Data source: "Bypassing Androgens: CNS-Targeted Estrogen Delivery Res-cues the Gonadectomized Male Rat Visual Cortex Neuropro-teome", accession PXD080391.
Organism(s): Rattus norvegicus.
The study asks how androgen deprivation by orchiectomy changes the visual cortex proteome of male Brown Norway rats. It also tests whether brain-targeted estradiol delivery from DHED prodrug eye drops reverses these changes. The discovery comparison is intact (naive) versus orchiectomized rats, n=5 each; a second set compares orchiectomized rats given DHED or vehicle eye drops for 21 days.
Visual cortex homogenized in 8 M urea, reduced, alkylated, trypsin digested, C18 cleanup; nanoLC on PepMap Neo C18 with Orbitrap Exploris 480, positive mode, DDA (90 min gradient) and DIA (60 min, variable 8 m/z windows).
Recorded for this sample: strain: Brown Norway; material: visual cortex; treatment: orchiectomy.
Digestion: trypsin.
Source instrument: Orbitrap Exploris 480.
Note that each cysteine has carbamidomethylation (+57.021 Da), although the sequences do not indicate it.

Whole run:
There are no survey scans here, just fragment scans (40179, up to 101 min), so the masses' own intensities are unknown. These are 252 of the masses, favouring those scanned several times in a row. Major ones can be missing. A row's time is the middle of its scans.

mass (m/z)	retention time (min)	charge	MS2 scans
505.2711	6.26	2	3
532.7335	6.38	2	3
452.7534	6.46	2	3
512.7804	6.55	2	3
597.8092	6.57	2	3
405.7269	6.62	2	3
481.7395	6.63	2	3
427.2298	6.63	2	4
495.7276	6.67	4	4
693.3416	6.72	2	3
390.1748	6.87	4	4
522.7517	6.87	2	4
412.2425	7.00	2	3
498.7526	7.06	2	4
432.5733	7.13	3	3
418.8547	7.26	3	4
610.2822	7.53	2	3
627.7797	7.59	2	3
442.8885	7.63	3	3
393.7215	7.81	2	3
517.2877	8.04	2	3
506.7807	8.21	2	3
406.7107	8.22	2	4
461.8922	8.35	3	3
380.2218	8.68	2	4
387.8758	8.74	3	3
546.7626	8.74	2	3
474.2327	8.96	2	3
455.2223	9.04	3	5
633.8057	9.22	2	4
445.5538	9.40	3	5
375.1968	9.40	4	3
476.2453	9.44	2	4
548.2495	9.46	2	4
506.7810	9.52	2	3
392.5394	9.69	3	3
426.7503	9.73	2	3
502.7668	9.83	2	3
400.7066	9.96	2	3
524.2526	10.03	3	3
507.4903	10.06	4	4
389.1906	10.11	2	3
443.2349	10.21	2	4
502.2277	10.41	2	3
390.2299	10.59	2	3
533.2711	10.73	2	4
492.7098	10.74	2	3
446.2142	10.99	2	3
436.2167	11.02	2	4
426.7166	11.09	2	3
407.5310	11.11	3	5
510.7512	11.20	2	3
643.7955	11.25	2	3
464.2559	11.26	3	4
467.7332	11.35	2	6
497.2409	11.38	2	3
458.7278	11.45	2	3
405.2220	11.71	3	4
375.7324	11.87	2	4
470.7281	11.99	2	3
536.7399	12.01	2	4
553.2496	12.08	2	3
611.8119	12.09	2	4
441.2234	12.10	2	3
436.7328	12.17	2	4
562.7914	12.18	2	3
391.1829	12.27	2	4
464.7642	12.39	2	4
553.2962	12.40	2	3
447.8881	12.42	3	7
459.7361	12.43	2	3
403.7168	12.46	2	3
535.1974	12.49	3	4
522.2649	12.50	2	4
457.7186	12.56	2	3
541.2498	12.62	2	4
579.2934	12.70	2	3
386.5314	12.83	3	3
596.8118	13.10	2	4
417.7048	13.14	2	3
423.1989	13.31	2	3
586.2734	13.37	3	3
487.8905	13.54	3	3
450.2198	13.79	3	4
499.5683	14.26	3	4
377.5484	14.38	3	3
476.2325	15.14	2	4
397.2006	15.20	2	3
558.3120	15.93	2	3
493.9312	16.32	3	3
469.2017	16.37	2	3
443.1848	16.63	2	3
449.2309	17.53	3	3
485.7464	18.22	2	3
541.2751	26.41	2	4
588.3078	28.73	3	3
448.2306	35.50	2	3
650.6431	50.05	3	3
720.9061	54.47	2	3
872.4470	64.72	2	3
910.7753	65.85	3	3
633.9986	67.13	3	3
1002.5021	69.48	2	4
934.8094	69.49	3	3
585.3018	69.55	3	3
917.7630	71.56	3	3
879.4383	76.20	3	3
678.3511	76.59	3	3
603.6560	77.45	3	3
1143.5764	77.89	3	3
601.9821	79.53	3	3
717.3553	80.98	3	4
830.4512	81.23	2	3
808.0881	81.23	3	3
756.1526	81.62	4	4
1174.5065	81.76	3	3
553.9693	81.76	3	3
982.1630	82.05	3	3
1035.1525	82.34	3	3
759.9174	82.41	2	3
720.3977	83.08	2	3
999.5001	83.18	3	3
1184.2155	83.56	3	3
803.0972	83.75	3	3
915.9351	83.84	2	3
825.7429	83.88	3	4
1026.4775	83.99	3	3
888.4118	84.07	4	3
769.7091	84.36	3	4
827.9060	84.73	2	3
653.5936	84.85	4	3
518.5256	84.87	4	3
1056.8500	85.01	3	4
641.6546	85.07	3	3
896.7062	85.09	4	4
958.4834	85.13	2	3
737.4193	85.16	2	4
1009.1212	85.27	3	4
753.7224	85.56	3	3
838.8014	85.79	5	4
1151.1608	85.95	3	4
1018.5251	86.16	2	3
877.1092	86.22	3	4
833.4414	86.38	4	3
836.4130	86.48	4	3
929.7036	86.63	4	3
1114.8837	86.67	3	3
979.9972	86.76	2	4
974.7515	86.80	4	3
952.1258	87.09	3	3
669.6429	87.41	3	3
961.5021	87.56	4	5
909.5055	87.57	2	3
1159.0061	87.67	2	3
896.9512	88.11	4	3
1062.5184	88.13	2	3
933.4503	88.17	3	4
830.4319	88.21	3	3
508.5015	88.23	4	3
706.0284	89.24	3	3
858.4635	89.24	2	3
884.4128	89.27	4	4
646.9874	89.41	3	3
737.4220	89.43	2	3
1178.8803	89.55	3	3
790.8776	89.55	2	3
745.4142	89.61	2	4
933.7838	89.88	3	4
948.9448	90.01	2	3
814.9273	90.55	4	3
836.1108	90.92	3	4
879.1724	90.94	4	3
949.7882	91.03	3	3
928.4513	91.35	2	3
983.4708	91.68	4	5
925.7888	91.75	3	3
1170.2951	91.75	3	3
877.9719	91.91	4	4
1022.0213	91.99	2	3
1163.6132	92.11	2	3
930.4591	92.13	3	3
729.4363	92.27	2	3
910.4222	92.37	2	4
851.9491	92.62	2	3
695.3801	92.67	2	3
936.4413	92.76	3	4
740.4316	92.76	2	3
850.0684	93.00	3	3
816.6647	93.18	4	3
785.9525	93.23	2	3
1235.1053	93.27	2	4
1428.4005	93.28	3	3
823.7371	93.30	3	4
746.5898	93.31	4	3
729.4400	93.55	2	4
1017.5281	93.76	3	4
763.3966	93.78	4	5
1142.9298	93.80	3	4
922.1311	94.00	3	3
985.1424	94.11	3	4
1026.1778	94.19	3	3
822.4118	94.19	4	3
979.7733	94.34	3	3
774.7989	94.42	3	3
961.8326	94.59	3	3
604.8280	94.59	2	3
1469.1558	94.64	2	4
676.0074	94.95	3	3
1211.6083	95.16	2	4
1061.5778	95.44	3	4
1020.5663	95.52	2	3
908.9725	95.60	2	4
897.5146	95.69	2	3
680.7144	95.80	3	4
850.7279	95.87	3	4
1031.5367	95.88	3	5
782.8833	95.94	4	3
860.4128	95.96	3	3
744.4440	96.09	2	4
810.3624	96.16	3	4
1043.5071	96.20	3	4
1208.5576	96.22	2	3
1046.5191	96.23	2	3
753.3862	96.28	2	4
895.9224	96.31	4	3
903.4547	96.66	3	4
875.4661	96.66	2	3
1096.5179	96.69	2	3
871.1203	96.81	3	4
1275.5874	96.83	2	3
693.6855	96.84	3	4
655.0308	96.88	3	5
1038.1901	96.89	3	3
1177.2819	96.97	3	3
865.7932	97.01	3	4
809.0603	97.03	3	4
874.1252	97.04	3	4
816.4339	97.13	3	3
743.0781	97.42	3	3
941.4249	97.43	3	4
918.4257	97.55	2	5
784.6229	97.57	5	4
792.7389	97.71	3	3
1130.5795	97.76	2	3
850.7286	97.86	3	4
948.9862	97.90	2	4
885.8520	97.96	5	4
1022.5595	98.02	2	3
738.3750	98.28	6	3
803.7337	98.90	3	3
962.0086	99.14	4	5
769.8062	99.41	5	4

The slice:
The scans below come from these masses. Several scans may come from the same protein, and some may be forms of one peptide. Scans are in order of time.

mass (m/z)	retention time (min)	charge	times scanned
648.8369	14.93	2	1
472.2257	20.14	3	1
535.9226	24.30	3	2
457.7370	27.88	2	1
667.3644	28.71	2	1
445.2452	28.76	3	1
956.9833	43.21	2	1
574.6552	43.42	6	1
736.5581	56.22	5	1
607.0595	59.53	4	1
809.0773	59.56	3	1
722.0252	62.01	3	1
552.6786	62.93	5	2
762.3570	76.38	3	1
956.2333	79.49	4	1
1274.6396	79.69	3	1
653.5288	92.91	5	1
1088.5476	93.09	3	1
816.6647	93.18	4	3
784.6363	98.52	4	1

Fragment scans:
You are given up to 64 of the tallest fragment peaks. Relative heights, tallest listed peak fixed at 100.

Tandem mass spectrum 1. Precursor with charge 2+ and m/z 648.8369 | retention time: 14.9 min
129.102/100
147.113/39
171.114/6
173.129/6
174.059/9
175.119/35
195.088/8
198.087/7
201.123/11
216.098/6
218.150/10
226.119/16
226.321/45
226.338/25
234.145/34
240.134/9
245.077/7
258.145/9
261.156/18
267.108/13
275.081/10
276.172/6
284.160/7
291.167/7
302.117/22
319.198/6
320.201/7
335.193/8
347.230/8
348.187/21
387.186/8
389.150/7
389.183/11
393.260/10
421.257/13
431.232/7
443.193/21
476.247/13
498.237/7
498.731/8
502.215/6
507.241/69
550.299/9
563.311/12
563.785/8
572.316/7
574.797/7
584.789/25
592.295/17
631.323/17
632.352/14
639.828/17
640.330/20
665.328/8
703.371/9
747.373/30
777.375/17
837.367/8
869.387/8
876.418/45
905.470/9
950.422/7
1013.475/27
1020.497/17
Sequences that fit: {"LGIHEDSQNRK": "confident, 99%"}
Assignments:
129.102 → y_1-H2O
147.113 → y_1
171.114 → b_2
393.260 → a_4
421.257 → b_4
498.237 → y_8-H2O²⁺
498.731 → y_8-NH3²⁺
507.241 → y_8²⁺
550.299 → b_5
563.785 → y_9²⁺
592.295 → y_10²⁺
632.352 → y_5
639.828 → p-H2O²⁺
640.330 → p-NH3²⁺
665.328 → b_6
747.373 → y_6
876.418 → y_7
1013.475 → y_8

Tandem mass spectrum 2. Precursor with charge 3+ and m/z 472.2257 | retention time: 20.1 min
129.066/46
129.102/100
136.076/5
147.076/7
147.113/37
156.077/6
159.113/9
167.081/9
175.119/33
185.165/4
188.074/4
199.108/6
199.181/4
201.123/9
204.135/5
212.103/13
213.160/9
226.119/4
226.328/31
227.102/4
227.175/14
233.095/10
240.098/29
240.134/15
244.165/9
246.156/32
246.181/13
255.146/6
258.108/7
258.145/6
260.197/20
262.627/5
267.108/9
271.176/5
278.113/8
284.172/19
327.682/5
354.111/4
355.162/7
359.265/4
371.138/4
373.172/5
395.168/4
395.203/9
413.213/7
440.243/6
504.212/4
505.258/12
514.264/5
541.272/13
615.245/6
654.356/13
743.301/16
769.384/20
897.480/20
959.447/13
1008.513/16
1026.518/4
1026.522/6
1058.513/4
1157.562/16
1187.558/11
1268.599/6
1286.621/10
Sequences that fit: {"EQMEKDIQEHK": "confident, 99%"}
Assignments:
129.102 → y_1-H2O
147.113 → y_1
240.098 → b_2-H2O
258.108 → b_2
262.627 → y_4-NH3²⁺
284.172 → y_2
327.682 → y_5²⁺
355.162 → int. EKD-H2O
371.138 → b_3-H2O
373.172 → int. EKD
395.168 → int. QEH
395.203 → y_3-H2O
413.213 → y_3
504.212 → int. MEKD
541.272 → y_4
654.356 → y_5
743.301 → b_6-H2O
769.384 → y_6
897.480 → y_7
1008.513 → y_8-H2O
1026.522 → y_8
1157.562 → y_9
1268.599 → y_10-NH3

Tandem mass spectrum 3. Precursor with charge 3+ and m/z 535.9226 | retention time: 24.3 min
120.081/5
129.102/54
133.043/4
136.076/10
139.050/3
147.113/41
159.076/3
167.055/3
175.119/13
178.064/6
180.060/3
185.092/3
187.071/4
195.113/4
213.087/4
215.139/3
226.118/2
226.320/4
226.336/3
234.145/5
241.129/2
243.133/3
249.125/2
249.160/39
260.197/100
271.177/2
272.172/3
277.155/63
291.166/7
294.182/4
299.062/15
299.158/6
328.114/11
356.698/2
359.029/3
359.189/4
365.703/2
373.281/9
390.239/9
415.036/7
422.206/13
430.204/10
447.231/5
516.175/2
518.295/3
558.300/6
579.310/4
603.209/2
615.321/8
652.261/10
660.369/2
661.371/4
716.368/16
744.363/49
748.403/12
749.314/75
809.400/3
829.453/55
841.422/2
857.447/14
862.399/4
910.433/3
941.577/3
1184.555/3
Sequences that fit: {"TRGDKGEIPDDMGSK": "confident, 99%"}
Assignments:
129.102 → y_1-H2O
147.113 → y_1
234.145 → y_2
241.129 → b_2-NH3
291.166 → y_3
299.158 → b_6-H2O²⁺
328.114 → int. PDD
422.206 → y_4
430.204 → b_4
516.175 → int. PDDMG
558.300 → b_5
603.209 → int. PDDMGS
615.321 → b_6
652.261 → y_6
716.368 → a_7
744.363 → b_7
749.314 → y_7
829.453 → a_8
857.447 → b_8
862.399 → y_8
1184.555 → b_11

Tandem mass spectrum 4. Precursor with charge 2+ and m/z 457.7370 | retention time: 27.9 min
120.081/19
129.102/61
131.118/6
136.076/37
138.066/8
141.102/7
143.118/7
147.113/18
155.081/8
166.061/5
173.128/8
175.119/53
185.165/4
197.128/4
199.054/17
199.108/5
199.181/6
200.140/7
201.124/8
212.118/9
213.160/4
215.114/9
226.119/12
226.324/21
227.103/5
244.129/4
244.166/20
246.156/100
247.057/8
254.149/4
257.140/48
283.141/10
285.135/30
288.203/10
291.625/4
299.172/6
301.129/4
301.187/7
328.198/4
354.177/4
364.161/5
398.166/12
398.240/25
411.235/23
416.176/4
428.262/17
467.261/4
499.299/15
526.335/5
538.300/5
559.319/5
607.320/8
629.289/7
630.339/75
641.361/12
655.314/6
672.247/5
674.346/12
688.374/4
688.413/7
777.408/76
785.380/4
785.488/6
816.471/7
Sequences that fit: {"HFMAPGVR": "confident, 99%"}
Assignments:
120.081 → Imm-F
175.119 → y_1
226.119 → int. APG
254.149 → int. PGV
257.140 → a_2
285.135 → b_2
398.166 → b_3-H2O
411.235 → y_4-NH3
416.176 → b_3
428.262 → y_4
499.299 → y_5
630.339 → y_6
777.408 → y_7
Likely also present: APNALAPEPEHPK (3+, m/z 457.57): y_1 147.113, y_2 244.166, b_3 283.141, b_4 354.177, b_5 467.261, b_6 538.300, y_5 607.320

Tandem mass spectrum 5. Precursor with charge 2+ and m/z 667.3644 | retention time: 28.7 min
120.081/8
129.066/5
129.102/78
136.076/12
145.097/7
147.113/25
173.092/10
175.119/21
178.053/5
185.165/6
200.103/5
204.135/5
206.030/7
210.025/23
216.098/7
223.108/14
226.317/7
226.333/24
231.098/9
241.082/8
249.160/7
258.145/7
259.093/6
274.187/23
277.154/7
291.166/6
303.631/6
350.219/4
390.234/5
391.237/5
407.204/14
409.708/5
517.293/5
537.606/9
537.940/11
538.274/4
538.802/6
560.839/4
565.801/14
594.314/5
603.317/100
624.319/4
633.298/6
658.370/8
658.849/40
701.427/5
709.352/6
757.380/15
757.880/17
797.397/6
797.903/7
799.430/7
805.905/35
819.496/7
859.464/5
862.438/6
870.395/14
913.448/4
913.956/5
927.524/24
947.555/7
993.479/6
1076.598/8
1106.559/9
Sequences that fit: {"SYRPELIRDGK": "confident, 99%"}
Assignments:
129.102 → y_1-H2O
136.076 → Imm-Y
147.113 → y_1
204.135 → y_2
223.108 → a_2
407.204 → b_3
565.801 → b_9²⁺
594.314 → b_10²⁺
633.298 → b_5
658.849 → p-NH3²⁺
701.427 → y_6
859.464 → b_7
927.524 → y_8

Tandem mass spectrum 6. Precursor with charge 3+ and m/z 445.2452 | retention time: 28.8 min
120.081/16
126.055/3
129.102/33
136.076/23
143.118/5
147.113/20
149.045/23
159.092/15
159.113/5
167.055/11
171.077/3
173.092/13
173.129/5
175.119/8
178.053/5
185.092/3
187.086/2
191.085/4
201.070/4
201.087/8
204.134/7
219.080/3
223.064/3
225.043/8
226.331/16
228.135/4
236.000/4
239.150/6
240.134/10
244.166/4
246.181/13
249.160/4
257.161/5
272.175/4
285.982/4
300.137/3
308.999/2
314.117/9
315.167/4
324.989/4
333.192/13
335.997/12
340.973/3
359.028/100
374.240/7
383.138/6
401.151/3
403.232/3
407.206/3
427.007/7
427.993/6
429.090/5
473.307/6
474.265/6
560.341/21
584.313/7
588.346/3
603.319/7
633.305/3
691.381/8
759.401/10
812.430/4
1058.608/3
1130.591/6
The same neutral mass as scan 5, in a different charge state and at about the same time. Shared peaks include scan 5's b_3, b_5, y_1 and y_2.
Sequences that fit: {"SYRPELIRDGK": "fairly confident, 90%"}
Assignments:
129.102 → y_1-H2O
136.076 → Imm-Y
147.113 → y_1
204.134 → y_2
407.206 → b_3
588.346 → y_5
633.305 → b_5
1130.591 → b_9

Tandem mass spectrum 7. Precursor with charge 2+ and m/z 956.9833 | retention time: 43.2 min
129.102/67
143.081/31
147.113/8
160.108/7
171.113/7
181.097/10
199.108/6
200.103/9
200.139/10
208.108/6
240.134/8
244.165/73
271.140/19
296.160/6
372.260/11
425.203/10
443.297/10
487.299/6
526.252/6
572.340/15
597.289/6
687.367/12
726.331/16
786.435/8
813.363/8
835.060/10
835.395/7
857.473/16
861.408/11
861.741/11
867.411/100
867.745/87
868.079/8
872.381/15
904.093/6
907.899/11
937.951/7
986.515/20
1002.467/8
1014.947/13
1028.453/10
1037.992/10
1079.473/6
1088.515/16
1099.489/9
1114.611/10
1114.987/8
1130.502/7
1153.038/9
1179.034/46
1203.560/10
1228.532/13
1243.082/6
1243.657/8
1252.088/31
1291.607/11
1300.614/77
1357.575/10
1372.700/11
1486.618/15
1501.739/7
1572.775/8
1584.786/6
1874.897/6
Sequences that fit: {"QVTPDGESDEVGVIPSKR": "tentative, 60%", "anything else": "tentative, 40%"}
Assignments:
200.139 → a_2
487.299 → y_4
861.408 → b_17-NH3²⁺
1372.700 → y_13
1584.786 → y_15
Likely also present: AAQPPTETAESSQAEEEKEAVDEAKPK (3+, m/z 957.46): b_2 143.081, y_1 147.113, y_2 244.165, b_3 271.140, y_3 372.260, y_4 443.297, y_5 572.340, y_6 687.367, y_7 786.435, y_8 857.473, y_9 986.515, y_10 1114.611, y_11 1243.657, y_13 1501.739, y_14 1572.775, y_17 1874.897

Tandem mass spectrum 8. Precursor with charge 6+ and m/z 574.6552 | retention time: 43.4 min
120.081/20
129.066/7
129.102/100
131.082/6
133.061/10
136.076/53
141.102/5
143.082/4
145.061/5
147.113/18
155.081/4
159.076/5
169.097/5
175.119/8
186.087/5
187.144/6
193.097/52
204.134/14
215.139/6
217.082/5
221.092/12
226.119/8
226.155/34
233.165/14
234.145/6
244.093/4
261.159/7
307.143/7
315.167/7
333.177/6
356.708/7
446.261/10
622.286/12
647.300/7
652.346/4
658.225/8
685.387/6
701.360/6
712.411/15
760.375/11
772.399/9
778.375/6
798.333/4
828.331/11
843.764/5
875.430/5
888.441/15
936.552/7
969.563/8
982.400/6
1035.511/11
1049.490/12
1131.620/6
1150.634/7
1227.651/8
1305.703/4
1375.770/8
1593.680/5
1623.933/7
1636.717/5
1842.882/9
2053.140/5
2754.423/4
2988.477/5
Sequences that fit: {"SGPKPFSAPKPQTSPSPKPATKKEPALLELEGK": "fairly confident, 90%"}
Assignments:
120.081 → Imm-F
129.102 → y_1-H2O
145.061 → b_2
147.113 → y_1
204.134 → y_2
315.167 → y_3-H2O
333.177 → y_3
446.261 → y_4
701.360 → b_7
772.399 → b_8
969.563 → y_9
1305.703 → b_13-H2O
1623.933 → y_15

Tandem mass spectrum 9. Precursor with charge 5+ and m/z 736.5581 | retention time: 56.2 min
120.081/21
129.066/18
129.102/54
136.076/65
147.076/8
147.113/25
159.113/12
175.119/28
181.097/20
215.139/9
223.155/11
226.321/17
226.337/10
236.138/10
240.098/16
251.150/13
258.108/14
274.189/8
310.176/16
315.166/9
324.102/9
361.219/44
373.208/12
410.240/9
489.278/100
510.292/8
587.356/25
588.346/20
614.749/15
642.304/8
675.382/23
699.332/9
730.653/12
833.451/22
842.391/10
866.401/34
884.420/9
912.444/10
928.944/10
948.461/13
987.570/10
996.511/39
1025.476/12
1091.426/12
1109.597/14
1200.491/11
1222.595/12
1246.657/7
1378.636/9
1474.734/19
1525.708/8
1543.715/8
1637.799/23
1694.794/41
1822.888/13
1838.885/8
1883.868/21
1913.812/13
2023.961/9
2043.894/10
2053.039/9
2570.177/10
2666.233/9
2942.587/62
Sequences that fit: {"EQMEKDIQEHKFIEAGQYNNHLYGTSVQSVR": "confident, 99%"}
Assignments:
120.081 → Imm-F
129.066 → int. AG
136.076 → Imm-Y
175.119 → y_1
223.155 → int. HL-CO
236.138 → y_4-H2O²⁺
240.098 → b_2-H2O
251.150 → int. HL
258.108 → b_2
274.189 → y_2
315.166 → int. SVQ
361.219 → y_3
489.278 → y_4
588.346 → y_5
675.382 → y_6
833.451 → y_8
884.420 → b_14-H2O²⁺
928.944 → b_15²⁺
948.461 → b_16-H2O²⁺
996.511 → y_9
1109.597 → y_10
1246.657 → y_11
1378.636 → b_11-H2O
1474.734 → y_13
1525.708 → b_12-H2O
1543.715 → b_12
1637.799 → y_14
1694.794 → b_29-NH3²⁺
1822.888 → y_16
1838.885 → b_15-H2O
2023.961 → b_17-H2O
2570.177 → b_21
2666.233 → b_22-NH3

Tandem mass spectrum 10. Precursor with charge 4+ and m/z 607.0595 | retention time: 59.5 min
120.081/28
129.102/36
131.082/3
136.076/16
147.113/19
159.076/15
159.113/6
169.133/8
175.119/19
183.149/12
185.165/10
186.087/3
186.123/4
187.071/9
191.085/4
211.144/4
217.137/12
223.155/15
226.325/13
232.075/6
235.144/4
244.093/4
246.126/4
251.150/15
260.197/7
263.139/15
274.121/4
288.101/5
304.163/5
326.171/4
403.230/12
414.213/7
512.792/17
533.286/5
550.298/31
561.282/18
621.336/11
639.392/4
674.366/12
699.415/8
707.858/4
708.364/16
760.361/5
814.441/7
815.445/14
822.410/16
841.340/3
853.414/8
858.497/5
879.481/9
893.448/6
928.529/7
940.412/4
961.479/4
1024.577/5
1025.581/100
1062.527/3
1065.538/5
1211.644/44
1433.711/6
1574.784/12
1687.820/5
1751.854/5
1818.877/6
Sequences that fit: {"HIYFITGETKDQVANSAFVER": "confident, 99%"}
Assignments:
120.081 → Imm-F
136.076 → Imm-Y
175.119 → y_1
223.155 → a_2
251.150 → b_2
304.163 → y_2
403.230 → y_3
414.213 → b_3
533.286 → a_4
550.298 → y_4
561.282 → b_4
621.336 → y_5
674.366 → b_5
708.364 → y_6
822.410 → y_7
893.448 → y_8
961.479 → b_8
1062.527 → b_9
1433.711 → b_12
1751.854 → y_16

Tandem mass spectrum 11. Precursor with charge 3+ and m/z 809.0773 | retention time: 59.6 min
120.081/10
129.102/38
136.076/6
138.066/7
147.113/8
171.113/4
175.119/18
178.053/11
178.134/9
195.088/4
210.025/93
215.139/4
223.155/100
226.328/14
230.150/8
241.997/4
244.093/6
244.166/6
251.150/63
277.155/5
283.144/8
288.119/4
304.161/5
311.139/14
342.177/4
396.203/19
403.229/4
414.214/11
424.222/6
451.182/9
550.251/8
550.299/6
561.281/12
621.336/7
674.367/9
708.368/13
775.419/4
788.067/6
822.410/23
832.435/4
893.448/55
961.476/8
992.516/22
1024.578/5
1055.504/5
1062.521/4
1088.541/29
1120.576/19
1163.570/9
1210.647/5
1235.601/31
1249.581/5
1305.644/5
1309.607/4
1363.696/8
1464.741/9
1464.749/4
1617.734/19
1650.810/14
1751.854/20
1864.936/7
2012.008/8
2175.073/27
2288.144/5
The same neutral mass as scan 10, at another charge and at about the same time. Recurring here: that scan's y_2, y_3, y_4, y_5, y_6, y_7, y_8 and y_16.
Sequences that fit: {"HIYFITGETKDQVANSAFVER": "confident, 99%"}
Assignments:
120.081 → Imm-F
136.076 → Imm-Y
171.113 → int. VA
175.119 → y_1
215.139 → int. IT
223.155 → a_2
230.150 → int. TK
244.093 → int. DQ
251.150 → b_2
277.155 → int. IY
283.144 → int. YF-CO
288.119 → int. TGE
304.161 → y_2
311.139 → int. YF
396.203 → b_3-H2O
403.229 → y_3
414.214 → b_3
424.222 → int. IYF
550.299 → y_4
561.281 → b_4
621.336 → y_5
674.367 → b_5
708.368 → y_6
775.419 → b_6
822.410 → y_7
832.435 → b_7
893.448 → y_8
961.476 → b_8
992.516 → y_9
1062.521 → b_9
1120.576 → y_10
1235.601 → y_11
1305.644 → b_11
1363.696 → y_12
1464.741 → y_13
1650.810 → y_15
1751.854 → y_16
1864.936 → y_17
2012.008 → y_18
2175.073 → y_19
2288.144 → y_20

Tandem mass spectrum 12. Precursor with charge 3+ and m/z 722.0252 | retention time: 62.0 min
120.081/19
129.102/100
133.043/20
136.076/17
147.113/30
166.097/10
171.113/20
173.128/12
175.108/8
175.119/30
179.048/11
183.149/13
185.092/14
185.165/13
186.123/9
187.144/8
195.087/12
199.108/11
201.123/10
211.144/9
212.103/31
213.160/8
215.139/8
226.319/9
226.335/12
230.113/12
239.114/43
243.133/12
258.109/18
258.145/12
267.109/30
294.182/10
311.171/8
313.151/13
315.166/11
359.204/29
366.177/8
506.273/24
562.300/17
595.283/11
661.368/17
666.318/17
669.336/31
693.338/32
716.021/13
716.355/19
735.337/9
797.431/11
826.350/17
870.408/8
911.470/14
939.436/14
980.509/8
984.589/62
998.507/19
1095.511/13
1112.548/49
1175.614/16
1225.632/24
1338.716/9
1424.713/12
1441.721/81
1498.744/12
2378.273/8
Sequences that fit: {"HTLDGAACLLNSNKYFPSR": "confident, 99%"}
Assignments:
120.081 → Imm-F
133.043 → Imm-C(cam)
136.076 → Imm-Y
175.119 → y_1
239.114 → b_2
315.166 → int. LNS
359.204 → y_3
506.273 → y_4
595.283 → b_6
666.318 → b_7
669.336 → y_5
716.021 → p-H2O³⁺
716.355 → p-NH3³⁺
797.431 → y_6
826.350 → b_8
911.470 → y_7
939.436 → b_9
998.507 → y_8
1112.548 → y_9
1225.632 → y_10
1338.716 → y_11
1498.744 → y_12

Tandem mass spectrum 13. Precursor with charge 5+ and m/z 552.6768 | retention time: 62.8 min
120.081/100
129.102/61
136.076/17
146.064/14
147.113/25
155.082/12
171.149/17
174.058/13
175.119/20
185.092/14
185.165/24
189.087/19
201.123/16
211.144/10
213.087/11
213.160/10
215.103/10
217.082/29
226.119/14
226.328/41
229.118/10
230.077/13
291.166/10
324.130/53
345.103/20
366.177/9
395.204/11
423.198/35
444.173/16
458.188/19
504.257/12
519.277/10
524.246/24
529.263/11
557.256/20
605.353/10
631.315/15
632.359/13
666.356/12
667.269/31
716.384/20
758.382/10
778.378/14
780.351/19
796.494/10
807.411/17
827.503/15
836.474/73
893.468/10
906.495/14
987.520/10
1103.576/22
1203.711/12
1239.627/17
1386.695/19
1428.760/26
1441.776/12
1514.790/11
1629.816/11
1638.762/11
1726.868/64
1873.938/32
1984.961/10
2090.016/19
Sequences that fit: {"VNDDLISEFPDKFGSCVPHTTRPK": "fairly confident, 90%"}
Assignments:
120.081 → Imm-F
129.102 → y_1-H2O
147.113 → y_1
345.103 → int. NDD
444.173 → b_4
458.188 → int. NDDL
529.263 → a_5
557.256 → b_5
836.474 → y_7
1239.627 → y_11
1386.695 → y_12
1514.790 → y_13
1629.816 → y_14
1726.868 → y_15
1873.938 → y_16
1984.961 → y_17-H2O
2090.016 → y_18

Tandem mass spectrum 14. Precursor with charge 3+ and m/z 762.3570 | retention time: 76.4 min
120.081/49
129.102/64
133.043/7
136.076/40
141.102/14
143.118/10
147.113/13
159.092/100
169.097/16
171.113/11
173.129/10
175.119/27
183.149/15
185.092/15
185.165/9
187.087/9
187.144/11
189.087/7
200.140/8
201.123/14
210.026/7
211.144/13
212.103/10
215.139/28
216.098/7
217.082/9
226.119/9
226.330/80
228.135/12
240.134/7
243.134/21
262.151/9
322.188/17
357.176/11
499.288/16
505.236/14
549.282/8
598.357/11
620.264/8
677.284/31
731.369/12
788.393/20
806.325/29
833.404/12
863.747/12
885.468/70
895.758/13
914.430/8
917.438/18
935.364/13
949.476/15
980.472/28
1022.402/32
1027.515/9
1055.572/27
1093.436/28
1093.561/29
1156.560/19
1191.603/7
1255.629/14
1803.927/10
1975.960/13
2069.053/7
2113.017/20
Sequences that fit: {"EALKEFDFLVASEEGDNESR": "confident, 98%"}
Assignments:
120.081 → Imm-F
175.119 → y_1
262.151 → y_2
505.236 → y_4
620.264 → y_5
677.284 → y_6
731.369 → b_13-H2O²⁺
806.325 → y_7
833.404 → b_7
935.364 → y_8
980.472 → b_8
1022.402 → y_9
1093.436 → y_10
1093.561 → b_9

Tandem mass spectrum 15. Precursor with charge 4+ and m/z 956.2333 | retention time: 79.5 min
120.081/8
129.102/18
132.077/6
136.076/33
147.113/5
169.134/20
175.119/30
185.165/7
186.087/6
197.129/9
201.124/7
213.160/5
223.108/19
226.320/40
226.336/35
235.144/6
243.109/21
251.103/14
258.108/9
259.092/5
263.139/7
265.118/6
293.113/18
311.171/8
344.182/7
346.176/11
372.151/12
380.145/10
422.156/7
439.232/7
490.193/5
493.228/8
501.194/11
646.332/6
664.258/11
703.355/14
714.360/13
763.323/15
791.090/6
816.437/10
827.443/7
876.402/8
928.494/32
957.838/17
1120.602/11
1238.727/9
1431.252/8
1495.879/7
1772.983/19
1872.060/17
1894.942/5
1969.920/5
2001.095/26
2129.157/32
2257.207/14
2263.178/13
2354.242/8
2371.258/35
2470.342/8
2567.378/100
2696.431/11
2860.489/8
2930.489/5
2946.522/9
Sequences that fit: {"GGQEEYVLSYEPVNQQEVNYTRPVIILGPMKDR": "confident, 99%"}
Assignments:
136.076 → Imm-Y
169.134 → int. PV-CO
175.119 → y_1
185.165 → int. VL-CO
186.087 → int. GQ
197.129 → int. PV
201.124 → int. LS
213.160 → int. VL
223.108 → int. SY-CO
235.144 → int. YV-CO
243.109 → b_3
251.103 → int. SY
258.108 → int. QE
259.092 → int. EE
263.139 → int. YV
265.118 → int. YT
293.113 → int. EY
311.171 → int. PVN
372.151 → b_4
380.145 → int. SYE
422.156 → int. EEY
439.232 → int. PVNQ
493.228 → int. LSYE
501.194 → b_5
646.332 → y_5
664.258 → b_6
703.355 → y_6
763.323 → b_7
791.090 → y_20³⁺
816.437 → y_7
876.402 → b_8
1120.602 → y_19-NH3²⁺
1238.727 → y_11
1495.879 → y_13
1772.983 → y_15
1872.060 → y_16
2001.095 → y_17
2129.157 → y_18
2257.207 → y_19
2354.242 → y_20-NH3
2371.258 → y_20
2470.342 → y_21
2567.378 → y_22
2696.431 → y_23
2946.522 → y_25

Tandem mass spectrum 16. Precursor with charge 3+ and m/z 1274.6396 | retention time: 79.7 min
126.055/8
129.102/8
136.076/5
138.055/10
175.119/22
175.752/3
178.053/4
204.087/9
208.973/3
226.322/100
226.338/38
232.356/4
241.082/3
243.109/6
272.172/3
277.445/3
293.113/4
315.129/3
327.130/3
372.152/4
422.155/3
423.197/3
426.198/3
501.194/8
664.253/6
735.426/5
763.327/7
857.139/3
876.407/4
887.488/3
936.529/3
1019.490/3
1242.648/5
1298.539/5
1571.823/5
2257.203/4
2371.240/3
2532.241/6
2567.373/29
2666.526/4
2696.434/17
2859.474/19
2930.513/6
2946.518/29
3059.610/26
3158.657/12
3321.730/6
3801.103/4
The same neutral mass as scan 15, in a different charge state and at about the same time. The peaks in common include that scan's b_7, b_8, y_1, y_19, y_20, y_22, y_23 and y_25.
Sequences that fit: {"GGQEEYVLSYEPVNQQEVNYTRPVIILGPMKDR": "fairly confident, 90%"}
Assignments:
136.076 → Imm-Y
175.119 → y_1
243.109 → b_3
293.113 → int. EY
315.129 → int. GQE
372.152 → b_4
422.155 → int. EEY
501.194 → b_5
664.253 → b_6
763.327 → b_7
876.407 → b_8
936.529 → y_16²⁺
2257.203 → y_19
2371.240 → y_20
2567.373 → y_22
2696.434 → y_23
2859.474 → y_24
2946.518 → y_25
3059.610 → y_26
3158.657 → y_27
3321.730 → y_28

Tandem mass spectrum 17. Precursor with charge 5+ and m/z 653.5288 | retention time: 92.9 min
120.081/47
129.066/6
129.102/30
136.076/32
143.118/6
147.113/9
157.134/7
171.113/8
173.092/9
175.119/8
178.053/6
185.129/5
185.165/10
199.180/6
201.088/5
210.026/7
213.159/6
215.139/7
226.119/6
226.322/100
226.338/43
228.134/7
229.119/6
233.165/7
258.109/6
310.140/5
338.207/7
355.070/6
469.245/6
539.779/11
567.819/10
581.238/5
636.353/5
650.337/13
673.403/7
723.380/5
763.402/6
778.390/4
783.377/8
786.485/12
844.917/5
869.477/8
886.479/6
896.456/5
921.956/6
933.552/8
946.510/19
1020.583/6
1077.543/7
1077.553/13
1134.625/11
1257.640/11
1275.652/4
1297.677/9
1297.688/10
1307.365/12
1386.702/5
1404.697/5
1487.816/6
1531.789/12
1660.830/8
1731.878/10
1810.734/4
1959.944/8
Sequences that fit: {"GNKPDLHLAMPTEQAESFYNSFLEQLRK": "confident, 99%"}
Assignments:
120.081 → Imm-F
129.102 → y_1-H2O
136.076 → Imm-Y
147.113 → y_1
567.819 → y_9²⁺
673.403 → y_5
786.485 → y_6
921.956 → y_15-NH3²⁺
933.552 → y_7
946.510 → b_9
1020.583 → y_8
1077.553 → b_10
1134.625 → y_9
1257.640 → b_12-H2O
1275.652 → b_12
1297.688 → y_10
1404.697 → b_13
1531.789 → y_12
1660.830 → y_13
1731.878 → y_14

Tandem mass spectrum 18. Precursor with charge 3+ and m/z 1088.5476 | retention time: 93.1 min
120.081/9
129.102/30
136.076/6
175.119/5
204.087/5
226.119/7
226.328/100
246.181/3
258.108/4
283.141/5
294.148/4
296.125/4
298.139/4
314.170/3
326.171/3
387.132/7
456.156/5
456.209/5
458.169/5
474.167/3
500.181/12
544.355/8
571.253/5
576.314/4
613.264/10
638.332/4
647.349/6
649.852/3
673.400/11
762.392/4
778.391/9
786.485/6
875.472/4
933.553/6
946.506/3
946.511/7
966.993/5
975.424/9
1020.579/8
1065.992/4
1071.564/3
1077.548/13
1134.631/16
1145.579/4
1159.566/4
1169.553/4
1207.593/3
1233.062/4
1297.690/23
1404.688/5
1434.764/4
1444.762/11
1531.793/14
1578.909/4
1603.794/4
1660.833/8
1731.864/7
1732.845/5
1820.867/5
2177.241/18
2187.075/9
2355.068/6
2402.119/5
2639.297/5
The same neutral mass as scan 17, at another charge and at about the same time. Recurring here: that scan's y_6, y_7, y_8, y_9, y_10, y_12, y_13 and y_14.
Sequences that fit: {"GNKPDLHLAMPTEQAESFYNSFLEQLRK": "confident, 99%"}
Assignments:
120.081 → Imm-F
129.102 → y_1-H2O
136.076 → Imm-Y
283.141 → b_3-NH3
326.171 → int. PDL
456.209 → int. PTEQ
544.355 → y_4
576.314 → int. PDLHL
638.332 → b_12²⁺
647.349 → int. PDLHLA
673.400 → y_5
762.392 → b_7
786.485 → y_6
875.472 → b_8
933.553 → y_7
946.511 → b_9
1020.579 → y_8
1077.548 → b_10
1134.631 → y_9
1159.566 → y_19²⁺
1297.690 → y_10
1404.688 → b_13
1444.762 → y_11
1531.793 → y_12
1603.794 → b_15
1660.833 → y_13
1731.864 → y_14
1732.845 → b_16
2187.075 → y_18
2639.297 → y_22

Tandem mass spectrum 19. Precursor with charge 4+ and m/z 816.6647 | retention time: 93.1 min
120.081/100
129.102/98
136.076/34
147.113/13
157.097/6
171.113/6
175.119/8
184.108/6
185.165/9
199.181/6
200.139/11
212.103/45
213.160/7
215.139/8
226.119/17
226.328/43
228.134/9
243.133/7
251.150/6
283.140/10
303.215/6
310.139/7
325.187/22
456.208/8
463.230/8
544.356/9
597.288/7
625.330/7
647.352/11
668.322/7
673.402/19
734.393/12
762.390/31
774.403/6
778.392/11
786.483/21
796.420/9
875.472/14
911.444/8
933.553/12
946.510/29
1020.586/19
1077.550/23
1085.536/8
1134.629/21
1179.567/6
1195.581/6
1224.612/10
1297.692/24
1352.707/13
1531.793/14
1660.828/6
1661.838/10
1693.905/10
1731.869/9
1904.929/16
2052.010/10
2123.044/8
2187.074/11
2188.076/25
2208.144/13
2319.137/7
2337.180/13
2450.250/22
The same neutral mass as scan 18, in a different charge state and at about the same time. The peaks in common include that scan's y_7, y_8, y_9, y_10, y_12, y_13, y_14 and y_18.
Sequences that fit: {"GNKPDLHLAMPTEQAESFYNSFLEQLRK": "fairly confident, 90%"}
Assignments:
120.081 → Imm-F
129.102 → y_1-H2O
136.076 → Imm-Y
147.113 → y_1
200.139 → y_3-NH3²⁺
215.139 → int. LE-CO
243.133 → int. LE
251.150 → int. LH
283.140 → b_3-NH3
303.215 → y_2
456.208 → int. PTEQ
463.230 → int. PDLH
544.356 → y_4
625.330 → b_6
647.352 → int. PDLHLA
673.402 → y_5
734.393 → a_7
762.390 → b_7
786.483 → y_6
875.472 → b_8
933.553 → y_7
946.510 → b_9
1020.586 → y_8
1077.550 → b_10
1085.536 → y_18-NH3²⁺
1134.629 → y_9
1297.692 → y_10
1531.793 → y_12
1660.828 → y_13
1661.838 → y_13 iso1
1731.869 → y_14
2187.074 → y_18
2188.076 → y_18 iso1

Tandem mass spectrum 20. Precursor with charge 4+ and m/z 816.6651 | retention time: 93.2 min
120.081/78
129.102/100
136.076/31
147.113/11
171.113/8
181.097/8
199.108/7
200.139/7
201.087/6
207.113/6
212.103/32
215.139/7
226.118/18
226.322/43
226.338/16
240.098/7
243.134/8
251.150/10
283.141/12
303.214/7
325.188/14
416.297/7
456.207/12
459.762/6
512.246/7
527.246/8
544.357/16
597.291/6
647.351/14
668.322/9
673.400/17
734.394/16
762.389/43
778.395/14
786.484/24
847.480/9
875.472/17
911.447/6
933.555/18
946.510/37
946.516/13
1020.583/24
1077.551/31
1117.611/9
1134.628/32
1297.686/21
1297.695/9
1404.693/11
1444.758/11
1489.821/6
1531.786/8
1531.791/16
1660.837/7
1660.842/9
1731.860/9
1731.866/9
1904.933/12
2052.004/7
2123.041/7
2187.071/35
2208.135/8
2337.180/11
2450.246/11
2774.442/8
The same precursor as scan 19 and at about the same time. The peaks in common include that scan's y_7, y_8, y_9, y_10, y_12, y_13, y_14 and y_18.
Sequences that fit: {"GNKPDLHLAMPTEQAESFYNSFLEQLRK": "fairly confident, 90%"}
Assignments:
120.081 → Imm-F
129.102 → y_1-H2O
136.076 → Imm-Y
147.113 → y_1
171.113 → int. PT-CO
181.097 → int. PT-H2O
199.108 → int. PT
200.139 → y_3-NH3²⁺
201.087 → int. AE
215.139 → int. LE-CO
243.134 → int. LE
251.150 → int. LH
283.141 → b_3-NH3
303.214 → y_2
416.297 → y_3
456.207 → int. PTEQ
512.246 → b_5
527.246 → int. PTEQA
544.357 → y_4
647.351 → int. PDLHLA
673.400 → y_5
734.394 → a_7
762.389 → b_7
786.484 → y_6
847.480 → a_8
875.472 → b_8
933.555 → y_7
946.510 → b_9
1020.583 → y_8
1077.551 → b_10
1134.628 → y_9
1297.686 → y_10
1404.693 → b_13
1444.758 → y_11
1531.791 → y_12
1660.837 → y_13
1731.866 → y_14
2187.071 → y_18

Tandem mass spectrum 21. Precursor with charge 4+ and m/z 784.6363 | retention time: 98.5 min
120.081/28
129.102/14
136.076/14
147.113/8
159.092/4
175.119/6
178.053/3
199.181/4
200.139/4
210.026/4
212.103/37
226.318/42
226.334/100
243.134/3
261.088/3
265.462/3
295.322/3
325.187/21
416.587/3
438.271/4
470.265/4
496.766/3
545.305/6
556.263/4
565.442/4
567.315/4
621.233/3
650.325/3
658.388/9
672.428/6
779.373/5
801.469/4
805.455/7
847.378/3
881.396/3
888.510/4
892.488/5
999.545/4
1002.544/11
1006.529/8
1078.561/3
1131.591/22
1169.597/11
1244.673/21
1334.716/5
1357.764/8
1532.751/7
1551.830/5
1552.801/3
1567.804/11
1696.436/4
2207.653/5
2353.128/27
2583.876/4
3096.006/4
Relative to scan 17, this peptide measures about 128.09 Da lighter. Moved by the same mass: that scan's y_5 to 545.305 (y_4 here), y_6 to 658.388 (y_5 here), y_7 to 805.455 (y_6 here), y_8 to 892.488 (y_7 here), y_9 to 1006.529 (y_8 here).
Sequences that fit: {"GNKPDLHLAMPTEQAESFYNSFLEQLR": "fairly confident, 90%"}
Assignments:
120.081 → Imm-F
136.076 → Imm-Y
175.119 → y_1
545.305 → y_4
650.325 → y_10-NH3²⁺
658.388 → y_5
805.455 → y_6
892.488 → y_7
1006.529 → y_8
1169.597 → y_9
1532.751 → b_14

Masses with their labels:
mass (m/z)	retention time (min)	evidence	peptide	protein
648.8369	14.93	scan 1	LGIHEDSQNRK	Hsp90aa1
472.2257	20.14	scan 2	EQMEKDIQEHK	Dlg1 (or a close relative)
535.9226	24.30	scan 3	TRGDKGEIPDDMGSK	Dlg1
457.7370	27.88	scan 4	HFMAPGVR	Acot2 (or a close relative)
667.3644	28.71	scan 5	SYRPELIRDGK	Dtd1
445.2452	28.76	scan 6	SYRPELIRDGK	Dtd1
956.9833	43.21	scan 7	QVTPDGESDEVGVIPSKR (uncertain)	Dlg1, if the peptide is right
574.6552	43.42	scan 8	SGPKPFSAPKPQTSPSPKPATKKEPALLELEGK	Cap1
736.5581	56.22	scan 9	EQMEKDIQEHKFIEAGQYNNHLYGTSVQSVR	Dlg1
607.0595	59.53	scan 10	HIYFITGETKDQVANSAFVER	Hsp90aa1
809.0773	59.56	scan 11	HIYFITGETKDQVANSAFVER	Hsp90aa1
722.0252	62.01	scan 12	HTLDGAACLLNSNKYFPSR	Mob4
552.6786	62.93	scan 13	VNDDLISEFPDKFGSCVPHTTRPK	Dlg1
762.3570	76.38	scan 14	EALKEFDFLVASEEGDNESR	Strn
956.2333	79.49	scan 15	GGQEEYVLSYEPVNQQEVNYTRPVIILGPMKDR	Dlg1
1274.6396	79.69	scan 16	GGQEEYVLSYEPVNQQEVNYTRPVIILGPMKDR	Dlg1
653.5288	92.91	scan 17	GNKPDLHLAMPTEQAESFYNSFLEQLRK	Dtd1
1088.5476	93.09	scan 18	GNKPDLHLAMPTEQAESFYNSFLEQLRK	Dtd1
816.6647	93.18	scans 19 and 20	GNKPDLHLAMPTEQAESFYNSFLEQLRK	Dtd1
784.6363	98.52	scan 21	GNKPDLHLAMPTEQAESFYNSFLEQLR	Dtd1

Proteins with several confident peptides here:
- Scans 1, 10 and 11: 2 peptides of Heat shock protein HSP 90-alpha (Hsp90aa1, P82995). These scans cover residues 448-458 and 491-511 of its 733 residues.
- Scans 2, 3, 9, 13, 15 and 16: 5 peptides of Disks large homolog 1 (Dlg1, Q62696). These scans cover residues 663-677, 701-757 and 774-804 of its 911 residues. 1 of the peptides could also come from a close relative. Scan 7 may belong here too.
- Scans 5, 6, 17, 18, 19, 20 and 21: 3 peptides of D-aminoacyl-tRNA deacylase (Dtd1, B0K014). These scans cover residues 88-126 of its 209 residues.